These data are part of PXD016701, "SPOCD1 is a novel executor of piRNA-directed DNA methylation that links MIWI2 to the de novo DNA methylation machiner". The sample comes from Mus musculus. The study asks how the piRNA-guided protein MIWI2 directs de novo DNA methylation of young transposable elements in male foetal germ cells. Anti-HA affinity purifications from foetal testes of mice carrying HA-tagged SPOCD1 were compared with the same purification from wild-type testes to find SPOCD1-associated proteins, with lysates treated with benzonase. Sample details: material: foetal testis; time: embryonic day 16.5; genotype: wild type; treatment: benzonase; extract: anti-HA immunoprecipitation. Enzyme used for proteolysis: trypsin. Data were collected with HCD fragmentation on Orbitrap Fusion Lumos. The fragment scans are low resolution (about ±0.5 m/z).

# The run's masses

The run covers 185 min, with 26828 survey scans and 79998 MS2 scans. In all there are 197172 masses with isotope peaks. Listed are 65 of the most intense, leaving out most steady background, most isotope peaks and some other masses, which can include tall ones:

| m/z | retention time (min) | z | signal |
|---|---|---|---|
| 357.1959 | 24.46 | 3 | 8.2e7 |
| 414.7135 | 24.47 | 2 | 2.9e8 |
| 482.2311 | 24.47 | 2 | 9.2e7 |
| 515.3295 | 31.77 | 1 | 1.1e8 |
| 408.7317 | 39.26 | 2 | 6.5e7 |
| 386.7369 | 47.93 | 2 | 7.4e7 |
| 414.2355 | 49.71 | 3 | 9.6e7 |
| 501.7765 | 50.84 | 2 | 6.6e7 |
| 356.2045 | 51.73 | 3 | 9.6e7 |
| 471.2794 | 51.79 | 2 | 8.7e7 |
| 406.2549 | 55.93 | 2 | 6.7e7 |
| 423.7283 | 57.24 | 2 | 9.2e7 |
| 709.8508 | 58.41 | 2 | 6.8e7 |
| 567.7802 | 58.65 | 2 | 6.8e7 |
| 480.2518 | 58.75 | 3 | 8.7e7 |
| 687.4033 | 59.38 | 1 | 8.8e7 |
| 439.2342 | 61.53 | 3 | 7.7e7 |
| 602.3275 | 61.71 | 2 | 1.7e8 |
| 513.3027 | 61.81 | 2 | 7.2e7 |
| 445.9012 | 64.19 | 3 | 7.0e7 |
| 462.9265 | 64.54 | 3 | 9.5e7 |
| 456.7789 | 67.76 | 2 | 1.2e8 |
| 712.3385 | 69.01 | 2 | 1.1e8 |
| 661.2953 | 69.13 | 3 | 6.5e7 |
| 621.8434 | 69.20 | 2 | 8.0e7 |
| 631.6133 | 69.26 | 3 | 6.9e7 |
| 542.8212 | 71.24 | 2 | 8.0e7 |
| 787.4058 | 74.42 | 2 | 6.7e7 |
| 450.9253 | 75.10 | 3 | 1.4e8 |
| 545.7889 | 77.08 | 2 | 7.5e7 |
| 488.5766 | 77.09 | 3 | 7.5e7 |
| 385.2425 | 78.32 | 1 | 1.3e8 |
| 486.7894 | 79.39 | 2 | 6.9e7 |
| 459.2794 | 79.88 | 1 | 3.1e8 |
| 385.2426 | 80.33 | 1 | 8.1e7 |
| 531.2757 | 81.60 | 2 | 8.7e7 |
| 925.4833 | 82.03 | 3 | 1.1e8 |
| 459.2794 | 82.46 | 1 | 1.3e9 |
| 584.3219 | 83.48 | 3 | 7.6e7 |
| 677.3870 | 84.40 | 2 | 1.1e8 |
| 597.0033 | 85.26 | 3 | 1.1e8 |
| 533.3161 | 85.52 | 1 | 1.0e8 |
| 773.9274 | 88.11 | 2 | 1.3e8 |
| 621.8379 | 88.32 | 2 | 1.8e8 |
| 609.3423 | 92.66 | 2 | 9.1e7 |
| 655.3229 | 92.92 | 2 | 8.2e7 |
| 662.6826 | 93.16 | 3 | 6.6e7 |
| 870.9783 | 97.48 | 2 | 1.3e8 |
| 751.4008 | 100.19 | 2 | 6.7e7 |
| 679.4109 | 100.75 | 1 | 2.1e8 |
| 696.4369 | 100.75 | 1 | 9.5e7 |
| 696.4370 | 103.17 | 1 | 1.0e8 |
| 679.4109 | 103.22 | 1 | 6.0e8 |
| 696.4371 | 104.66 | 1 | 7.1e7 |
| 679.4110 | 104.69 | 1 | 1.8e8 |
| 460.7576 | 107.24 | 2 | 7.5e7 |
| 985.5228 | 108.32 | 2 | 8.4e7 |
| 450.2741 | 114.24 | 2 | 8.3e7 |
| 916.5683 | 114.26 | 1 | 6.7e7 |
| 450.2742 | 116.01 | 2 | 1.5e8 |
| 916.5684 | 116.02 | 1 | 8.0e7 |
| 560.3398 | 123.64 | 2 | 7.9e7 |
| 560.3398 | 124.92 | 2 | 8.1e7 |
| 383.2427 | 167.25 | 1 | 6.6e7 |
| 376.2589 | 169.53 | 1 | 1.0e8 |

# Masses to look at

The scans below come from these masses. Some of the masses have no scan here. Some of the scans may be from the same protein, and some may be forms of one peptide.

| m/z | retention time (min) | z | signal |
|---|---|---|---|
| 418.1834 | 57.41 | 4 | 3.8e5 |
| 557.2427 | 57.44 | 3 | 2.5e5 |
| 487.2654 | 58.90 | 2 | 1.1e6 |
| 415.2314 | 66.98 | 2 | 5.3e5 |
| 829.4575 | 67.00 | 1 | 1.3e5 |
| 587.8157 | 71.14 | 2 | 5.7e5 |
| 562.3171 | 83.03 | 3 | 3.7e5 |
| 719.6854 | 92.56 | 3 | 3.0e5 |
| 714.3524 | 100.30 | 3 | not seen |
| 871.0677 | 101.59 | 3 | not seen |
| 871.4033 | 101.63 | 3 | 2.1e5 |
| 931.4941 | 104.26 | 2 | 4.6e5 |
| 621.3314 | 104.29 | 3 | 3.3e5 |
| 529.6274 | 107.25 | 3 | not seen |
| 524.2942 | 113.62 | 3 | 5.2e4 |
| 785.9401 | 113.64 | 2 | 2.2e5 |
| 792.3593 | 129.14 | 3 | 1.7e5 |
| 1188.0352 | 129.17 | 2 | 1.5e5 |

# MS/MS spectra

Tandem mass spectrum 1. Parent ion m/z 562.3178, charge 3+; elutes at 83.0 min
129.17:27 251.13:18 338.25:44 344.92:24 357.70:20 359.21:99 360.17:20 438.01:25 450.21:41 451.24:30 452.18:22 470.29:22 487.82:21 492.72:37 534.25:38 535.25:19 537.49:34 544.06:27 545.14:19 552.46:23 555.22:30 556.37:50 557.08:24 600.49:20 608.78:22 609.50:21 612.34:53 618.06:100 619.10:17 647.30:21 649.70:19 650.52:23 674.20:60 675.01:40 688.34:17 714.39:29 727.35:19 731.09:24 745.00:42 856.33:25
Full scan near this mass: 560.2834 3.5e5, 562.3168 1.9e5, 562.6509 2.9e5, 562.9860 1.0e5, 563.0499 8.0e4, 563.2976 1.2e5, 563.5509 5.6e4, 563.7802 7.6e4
Identified fragments: b3 at 338.25, y3 at 359.21, y3 M+1 at 360.17, y12+++ at 450.21, y13+++ at 487.82, y9++ at 492.72, b9++ at 537.49, y10-H2O++ at 552.46, y5 at 555.22, precursor-H2O+++ at 556.37, y6 at 612.34, y11++ at 618.06, y12++ at 674.20, y7 at 727.35, y13++ at 731.09, y8 at 856.33
Candidates, best first:
  [Gln->pyro-Glu]-QLILLHKEDGPVPSR	0.99
From: Patatin-like phospholipase domain-containing protein 7 (Pnpla7, A2AJ88)

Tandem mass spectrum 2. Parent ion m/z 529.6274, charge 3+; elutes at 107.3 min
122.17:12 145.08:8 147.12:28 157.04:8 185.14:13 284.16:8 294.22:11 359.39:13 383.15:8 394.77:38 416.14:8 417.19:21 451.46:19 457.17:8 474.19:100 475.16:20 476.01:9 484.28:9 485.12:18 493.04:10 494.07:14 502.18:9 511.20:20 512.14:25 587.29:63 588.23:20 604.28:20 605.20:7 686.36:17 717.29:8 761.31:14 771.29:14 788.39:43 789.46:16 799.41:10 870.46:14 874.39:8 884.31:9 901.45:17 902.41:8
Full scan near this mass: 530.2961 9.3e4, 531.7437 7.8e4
Identified fragments: y1-H2O at 157.04, y7++ at 294.22, b8++ at 394.77, y5 at 417.19, b9++ at 451.46, y6-NH3 at 457.17, y6 at 474.19, y6 M+1 at 475.16, y7 at 587.29, y7 M+1 at 588.23, b6 at 604.28, b6 M+1 at 605.20, y8 at 686.36, b7 at 717.29, b8-NH3 at 771.29, b8 at 788.39, b8 M+1 at 789.46, y9 at 799.41, y10 at 870.46, b9 at 901.45, b9 M+1 at 902.41
Candidates, best first:
  M[Oxidation]LTGNAIALVLGGGGAR	0.90
From: Patatin-like phospholipase domain-containing protein 7 (Pnpla7, A2AJ88)

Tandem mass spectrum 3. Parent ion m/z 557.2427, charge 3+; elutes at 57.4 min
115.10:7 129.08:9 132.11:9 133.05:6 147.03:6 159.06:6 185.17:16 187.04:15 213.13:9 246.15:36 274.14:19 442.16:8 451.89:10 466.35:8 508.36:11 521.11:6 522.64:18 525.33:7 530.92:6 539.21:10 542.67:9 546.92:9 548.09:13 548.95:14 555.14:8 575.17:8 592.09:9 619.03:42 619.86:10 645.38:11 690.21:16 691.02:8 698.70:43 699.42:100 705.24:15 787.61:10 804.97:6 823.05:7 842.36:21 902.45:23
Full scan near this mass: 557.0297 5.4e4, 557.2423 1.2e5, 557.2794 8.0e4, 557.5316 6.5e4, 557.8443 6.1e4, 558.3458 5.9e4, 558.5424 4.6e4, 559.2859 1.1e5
Identified fragments: W immonium at 159.06, a2 at 246.15, b2 at 274.14, y11+++ at 466.35, b4 at 521.11, b9-H2O++ at 530.92, y8++ at 546.92, y9++ or y4-NH3 at 575.17, y4 at 592.09, y10++ at 619.03, y11++ at 698.70, y5 at 705.24, y6 at 842.36
Candidates, best first:
  SWC[Carbamidomethyl]SGHLHLC[Carbamidomethyl]C[Carbamidomethyl]PR	0.99
From: Patatin-like phospholipase domain-containing protein 7 (Pnpla7, A2AJ88)

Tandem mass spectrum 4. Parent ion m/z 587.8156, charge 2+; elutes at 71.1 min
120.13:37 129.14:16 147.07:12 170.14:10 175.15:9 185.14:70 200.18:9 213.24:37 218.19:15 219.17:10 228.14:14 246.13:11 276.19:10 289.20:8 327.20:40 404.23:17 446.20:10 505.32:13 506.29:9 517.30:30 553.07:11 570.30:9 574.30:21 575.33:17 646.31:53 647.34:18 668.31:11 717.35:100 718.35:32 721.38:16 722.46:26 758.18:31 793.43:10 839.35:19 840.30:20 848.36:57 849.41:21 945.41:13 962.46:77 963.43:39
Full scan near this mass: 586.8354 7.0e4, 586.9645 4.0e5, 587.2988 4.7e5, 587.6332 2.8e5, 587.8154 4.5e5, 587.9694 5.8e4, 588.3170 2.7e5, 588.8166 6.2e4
Identified fragments: y1 at 175.15, a2 at 185.14, b2 at 213.24, y2 at 276.19, b3 at 327.20, y3 at 404.23, y4 at 517.30, y5 at 646.31, y5 M+1 at 647.34, y6 at 717.35, y6 M+1 at 718.35, y7 at 848.36, y7 M+1 at 849.41, y8-NH3 at 945.41, y8 at 962.46, y8 M+1 at 963.43
Candidates, best first:
  VLNMAEIQTR	0.99
From: Patatin-like phospholipase domain-containing protein 7 (Pnpla7, A2AJ88)

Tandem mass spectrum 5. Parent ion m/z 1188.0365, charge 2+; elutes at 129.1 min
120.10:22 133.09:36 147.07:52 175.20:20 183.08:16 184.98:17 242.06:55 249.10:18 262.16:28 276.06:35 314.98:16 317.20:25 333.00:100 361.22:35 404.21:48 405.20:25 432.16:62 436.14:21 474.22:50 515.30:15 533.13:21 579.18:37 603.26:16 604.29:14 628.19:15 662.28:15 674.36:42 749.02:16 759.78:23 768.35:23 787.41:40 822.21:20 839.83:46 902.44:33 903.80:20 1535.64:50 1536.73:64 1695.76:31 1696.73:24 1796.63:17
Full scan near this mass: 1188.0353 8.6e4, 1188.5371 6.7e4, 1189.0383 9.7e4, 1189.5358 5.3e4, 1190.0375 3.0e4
Identified fragments: F immonium at 120.10, y1 at 175.20, y2 at 262.16, b2 at 276.06, b3-H2O at 314.98, b3 at 333.00, y3 at 361.22, a4 at 404.21, b4 at 432.16, y4 at 474.22, b5 at 579.18, y5 at 603.26, b6-H2O at 662.28, y6 at 674.36, y14++ at 768.35, y7 at 787.41, b7-H2O at 822.21, y8 at 902.44, y14 at 1535.64, y15 at 1695.76, y15 M+1 at 1696.73, y16 at 1796.63
Candidates, best first:
  DC[Carbamidomethyl]GVFTC[Carbamidomethyl]PNSSFTDLAEIVSR	0.99
From: Patatin-like phospholipase domain-containing protein 7 (Pnpla7, A2AJ88)

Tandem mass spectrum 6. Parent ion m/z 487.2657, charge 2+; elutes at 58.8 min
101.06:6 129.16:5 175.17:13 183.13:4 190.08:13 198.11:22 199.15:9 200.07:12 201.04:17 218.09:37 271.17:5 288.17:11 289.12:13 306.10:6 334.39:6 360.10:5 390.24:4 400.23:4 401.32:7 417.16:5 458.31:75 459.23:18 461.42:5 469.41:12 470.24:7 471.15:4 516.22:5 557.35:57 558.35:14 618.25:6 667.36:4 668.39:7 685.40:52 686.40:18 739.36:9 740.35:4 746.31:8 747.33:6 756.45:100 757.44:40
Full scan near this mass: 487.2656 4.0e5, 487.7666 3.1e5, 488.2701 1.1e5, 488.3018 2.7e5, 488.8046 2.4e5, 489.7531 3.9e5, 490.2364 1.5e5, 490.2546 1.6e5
Identified fragments: y1 at 175.17, a2 at 190.08, b2-H2O at 200.07, b2-NH3 at 201.04, b2 at 218.09, y2 at 288.17, b3 at 289.12, b4-NH3 at 400.23, y3 at 401.32, b4 at 417.16, y4 at 458.31, y4 M+1 at 459.23, b5 at 516.22, y5 at 557.35, y5 M+1 at 558.35, y6 at 685.40, y7-NH3 at 739.36, y7-NH3 M+1 at 740.35, y7 at 756.45, y7 M+1 at 757.44
Candidates, best first:
  GC[Carbamidomethyl]AQVGILR	0.99
From: Patatin-like phospholipase domain-containing protein 7 (Pnpla7, A2AJ88)

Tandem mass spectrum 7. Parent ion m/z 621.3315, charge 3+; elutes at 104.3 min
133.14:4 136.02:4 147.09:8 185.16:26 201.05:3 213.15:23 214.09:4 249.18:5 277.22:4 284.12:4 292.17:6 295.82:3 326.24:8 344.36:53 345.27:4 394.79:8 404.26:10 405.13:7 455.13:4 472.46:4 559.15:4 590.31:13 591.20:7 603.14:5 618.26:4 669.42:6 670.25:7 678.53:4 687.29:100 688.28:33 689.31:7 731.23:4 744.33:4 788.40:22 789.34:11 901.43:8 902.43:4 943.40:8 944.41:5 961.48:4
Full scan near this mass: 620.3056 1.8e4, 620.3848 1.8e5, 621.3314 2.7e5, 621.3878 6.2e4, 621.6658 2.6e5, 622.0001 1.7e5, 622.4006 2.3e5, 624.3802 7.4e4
Identified fragments: Y immonium at 136.02, a2 at 185.16, b2 at 213.15, y4++ at 295.82, b3 at 326.24, y5++ at 344.36, y6++ at 394.79, y3 at 404.26, y4 at 590.31, y5-H2O at 669.42, y5 or y12++ at 687.29, y6 at 788.40, y6 M+1 at 789.34, y7 at 901.43, y7 M+1 at 902.43, b9-H2O at 943.40, b9-H2O M+1 at 944.41, b9 at 961.48
Candidates, best first:
  IVLYQADGTLTPWTQR	0.99
From: Patatin-like phospholipase domain-containing protein 7 (Pnpla7, A2AJ88)

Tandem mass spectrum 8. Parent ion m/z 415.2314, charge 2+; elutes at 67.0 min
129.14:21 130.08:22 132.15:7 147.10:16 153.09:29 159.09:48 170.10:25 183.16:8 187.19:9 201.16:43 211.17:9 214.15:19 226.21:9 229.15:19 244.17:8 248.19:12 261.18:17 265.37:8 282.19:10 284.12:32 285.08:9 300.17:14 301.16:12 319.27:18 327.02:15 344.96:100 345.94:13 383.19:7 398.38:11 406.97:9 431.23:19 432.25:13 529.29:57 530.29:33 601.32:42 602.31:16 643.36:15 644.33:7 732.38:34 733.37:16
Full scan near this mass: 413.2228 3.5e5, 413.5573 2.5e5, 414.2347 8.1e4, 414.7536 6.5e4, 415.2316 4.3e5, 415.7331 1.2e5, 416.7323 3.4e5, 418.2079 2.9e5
Identified fragments: y1-H2O at 129.14, y1-NH3 at 130.08, y1 at 147.10, y2 at 248.19, y5++ at 265.37, b2-NH3 at 284.12, y3 at 319.27, y4 at 432.25, y5 at 529.29, y6 at 643.36, y6 M+1 at 644.33
Candidates, best first:
  WNPLATK	0.99
From: Patatin-like phospholipase domain-containing protein 7 (Pnpla7, A2AJ88)

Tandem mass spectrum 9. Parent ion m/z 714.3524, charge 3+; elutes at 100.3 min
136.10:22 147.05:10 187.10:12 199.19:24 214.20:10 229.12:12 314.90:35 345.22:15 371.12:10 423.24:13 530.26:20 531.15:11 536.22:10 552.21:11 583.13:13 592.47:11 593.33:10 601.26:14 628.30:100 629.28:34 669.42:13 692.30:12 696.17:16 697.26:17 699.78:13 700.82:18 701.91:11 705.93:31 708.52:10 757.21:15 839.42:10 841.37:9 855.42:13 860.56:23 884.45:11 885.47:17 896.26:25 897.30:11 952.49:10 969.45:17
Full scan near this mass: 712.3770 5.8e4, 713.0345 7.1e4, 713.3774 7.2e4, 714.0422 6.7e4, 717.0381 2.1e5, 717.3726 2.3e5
Identified fragments: Y immonium at 136.10, y2-NH3 at 229.12, y6++ at 314.90, y3 at 345.22, b4 at 423.24, b10++ at 530.26, b5 at 536.22, y6 at 628.30, y6 M+1 at 629.28, b13++ at 700.82, precursor-H2O+++ at 708.52, b14++ at 757.21, b8 at 839.42, b16++ at 841.37, y8 at 855.42, b9 at 896.26, b9 M+1 at 897.30, y9-NH3 at 952.49, y9 at 969.45
Candidates, best first:
  DGHLLMDGGYINNLPADVAR	0.99
From: Patatin-like phospholipase domain-containing protein 7 (Pnpla7, A2AJ88)

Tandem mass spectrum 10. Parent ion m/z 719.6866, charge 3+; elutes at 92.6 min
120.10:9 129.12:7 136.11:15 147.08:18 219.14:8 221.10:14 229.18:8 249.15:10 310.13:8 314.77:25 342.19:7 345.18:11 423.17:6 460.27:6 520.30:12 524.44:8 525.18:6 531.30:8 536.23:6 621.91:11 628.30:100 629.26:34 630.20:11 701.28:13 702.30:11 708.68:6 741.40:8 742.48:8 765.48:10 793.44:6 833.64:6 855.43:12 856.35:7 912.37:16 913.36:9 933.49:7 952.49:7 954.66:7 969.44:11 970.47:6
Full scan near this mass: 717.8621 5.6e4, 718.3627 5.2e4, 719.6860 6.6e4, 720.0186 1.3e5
Compared with scan 9, the neutral mass is about 16.00 Da heavier. The peaks in common include scan 9's b4, b5, y3, y6, y6++, y8 and y9. Shifted by that mass, divided by the ion's charge: that scan's b9 to 912.37, b13++ to 708.68, b14++ to 765.48.
Identified fragments: Y immonium at 136.11, y2-NH3 at 229.18, b3 at 310.13, y6++ at 314.77, b6++ at 342.19, y3 at 345.18, b4 at 423.17, y4 at 460.27, y5 at 531.30, b5 at 536.23, y6 at 628.30, y6 M+1 at 629.26, b13++ at 708.68, y7 at 741.40, b14++ at 765.48, y8 at 855.43, y8 M+1 at 856.35, b9 at 912.37, b9 M+1 at 913.36, y9-NH3 at 952.49, y9 at 969.44, y9 M+1 at 970.47
Candidates, best first:
  DGHLLM[Oxidation]DGGYINNLPADVAR	0.99
From: Patatin-like phospholipase domain-containing protein 7 (Pnpla7, A2AJ88)

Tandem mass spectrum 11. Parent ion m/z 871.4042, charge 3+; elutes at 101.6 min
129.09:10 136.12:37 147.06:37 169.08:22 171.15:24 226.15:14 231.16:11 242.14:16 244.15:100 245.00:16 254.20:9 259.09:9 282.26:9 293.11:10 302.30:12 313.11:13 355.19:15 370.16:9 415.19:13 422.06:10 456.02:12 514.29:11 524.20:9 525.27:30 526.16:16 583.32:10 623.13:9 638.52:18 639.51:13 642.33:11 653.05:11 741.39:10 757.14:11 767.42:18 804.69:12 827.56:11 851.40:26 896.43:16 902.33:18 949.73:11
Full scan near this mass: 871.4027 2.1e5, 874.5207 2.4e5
Identified fragments: y1-H2O at 129.09, Y immonium at 136.12, y1 at 147.06, b2 at 171.15, y2-H2O at 226.15, b3 at 242.14, y2 at 244.15, y5 at 525.27, y6 at 638.52, y7 at 767.42, y8 at 896.43, b9 at 902.33
Candidates, best first:
  VAAVDDESDYQTEYEEELPAIPK as its M+1 isotope	0.90
From: Patatin-like phospholipase domain-containing protein 7 (Pnpla7, A2AJ88)

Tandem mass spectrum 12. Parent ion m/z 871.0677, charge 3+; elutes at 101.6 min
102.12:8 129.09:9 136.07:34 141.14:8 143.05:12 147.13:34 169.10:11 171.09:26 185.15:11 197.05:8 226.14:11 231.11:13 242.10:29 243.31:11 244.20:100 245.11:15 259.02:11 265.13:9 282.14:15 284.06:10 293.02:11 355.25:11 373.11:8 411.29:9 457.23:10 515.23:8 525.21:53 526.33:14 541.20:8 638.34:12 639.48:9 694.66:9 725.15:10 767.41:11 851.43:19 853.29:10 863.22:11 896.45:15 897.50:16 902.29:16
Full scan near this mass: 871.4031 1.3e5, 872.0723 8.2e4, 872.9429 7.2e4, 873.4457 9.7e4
Identified fragments: y1-H2O at 129.09, Y immonium at 136.07, a2 at 143.05, y1 at 147.13, b2 at 171.09, y2-H2O at 226.14, b3 at 242.10, y2 at 244.20, y4-NH3 at 411.29, y5 at 525.21, y5 M+1 at 526.33, y6 at 638.34, y7 at 767.41, y8 at 896.45, b9 at 902.29
Candidates, best first:
  VAAVDDESDYQTEYEEELPAIPK	0.90
From: Patatin-like phospholipase domain-containing protein 7 (Pnpla7, A2AJ88)

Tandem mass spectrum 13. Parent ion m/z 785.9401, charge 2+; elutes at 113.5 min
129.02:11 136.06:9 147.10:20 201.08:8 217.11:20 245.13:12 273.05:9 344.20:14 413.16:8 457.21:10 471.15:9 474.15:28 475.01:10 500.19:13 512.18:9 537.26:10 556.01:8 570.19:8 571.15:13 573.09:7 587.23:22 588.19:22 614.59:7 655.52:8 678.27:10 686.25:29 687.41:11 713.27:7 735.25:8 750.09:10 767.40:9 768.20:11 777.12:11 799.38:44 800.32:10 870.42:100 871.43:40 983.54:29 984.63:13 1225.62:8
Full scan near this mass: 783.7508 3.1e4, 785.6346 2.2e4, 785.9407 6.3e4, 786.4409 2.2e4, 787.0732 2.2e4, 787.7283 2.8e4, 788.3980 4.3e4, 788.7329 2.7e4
Compared with scan 2, the neutral mass is about 15.99 Da lighter. Recurring here: that scan's y6, y7, y8, y9 and y10. Moved by the same mass: that scan's b6 to 588.19.
Identified fragments: a2 at 217.11, b2 at 245.13, y6-NH3 at 457.21, y6 at 474.15, y6 M+1 at 475.01, b5-NH3 at 500.19, b6-H2O or y7-NH3 at 570.19, b6-NH3 at 571.15, y7 at 587.23, b6 at 588.19, y8 at 686.25, y8 M+1 at 687.41, precursor-H2O++ at 777.12, y9 at 799.38, y9 M+1 at 800.32, y10 at 870.42, y10 M+1 at 871.43, y11 at 983.54, y11 M+1 at 984.63, y14 at 1225.62
Candidates, best first:
  MLTGNAIALVLGGGGAR	0.99
From: Patatin-like phospholipase domain-containing protein 7 (Pnpla7, A2AJ88)

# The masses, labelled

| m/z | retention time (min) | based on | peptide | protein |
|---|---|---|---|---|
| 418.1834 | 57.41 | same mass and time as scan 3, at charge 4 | SWC[Carbamidomethyl]SGHLHLC[Carbamidomethyl]C[Carbamidomethyl]PR | Pnpla7 |
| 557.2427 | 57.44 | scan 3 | SWC[Carbamidomethyl]SGHLHLC[Carbamidomethyl]C[Carbamidomethyl]PR | Pnpla7 |
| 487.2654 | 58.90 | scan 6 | GC[Carbamidomethyl]AQVGILR | Pnpla7 |
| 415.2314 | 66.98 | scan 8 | WNPLATK | Pnpla7 |
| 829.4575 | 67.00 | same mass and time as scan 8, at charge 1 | WNPLATK | Pnpla7 |
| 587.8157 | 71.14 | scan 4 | VLNMAEIQTR | Pnpla7 |
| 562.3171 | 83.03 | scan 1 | [Gln->pyro-Glu]-QLILLHKEDGPVPSR | Pnpla7 |
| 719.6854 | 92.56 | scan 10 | DGHLLM[Oxidation]DGGYINNLPADVAR | Pnpla7 |
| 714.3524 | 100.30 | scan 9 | DGHLLMDGGYINNLPADVAR | Pnpla7 |
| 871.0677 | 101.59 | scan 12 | VAAVDDESDYQTEYEEELPAIPK | Pnpla7 |
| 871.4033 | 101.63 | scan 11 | VAAVDDESDYQTEYEEELPAIPK as its M+1 isotope | Pnpla7 |
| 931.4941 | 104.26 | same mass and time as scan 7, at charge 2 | IVLYQADGTLTPWTQR | Pnpla7 |
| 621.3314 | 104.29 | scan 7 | IVLYQADGTLTPWTQR | Pnpla7 |
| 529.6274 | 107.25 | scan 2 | M[Oxidation]LTGNAIALVLGGGGAR | Pnpla7 |
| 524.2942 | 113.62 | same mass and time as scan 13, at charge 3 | MLTGNAIALVLGGGGAR | Pnpla7 |
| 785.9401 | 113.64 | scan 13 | MLTGNAIALVLGGGGAR | Pnpla7 |
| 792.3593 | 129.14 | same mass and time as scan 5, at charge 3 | DC[Carbamidomethyl]GVFTC[Carbamidomethyl]PNSSFTDLAEIVSR | Pnpla7 |
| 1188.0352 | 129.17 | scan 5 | DC[Carbamidomethyl]GVFTC[Carbamidomethyl]PNSSFTDLAEIVSR | Pnpla7 |

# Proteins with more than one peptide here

- Scans 1, 2, 3, 4, 5, 6, 7, 8, 9, 10, 11, 12 and 13: 10 peptides of Patatin-like phospholipase domain-containing protein 7 (Pnpla7, A2AJ88). These scans cover residues 820-835, 872-886, 895-907, 942-967, 1097-1116, 1153-1159, 1162-1171, 1247-1267 and 1273-1295 of its 1352 residues.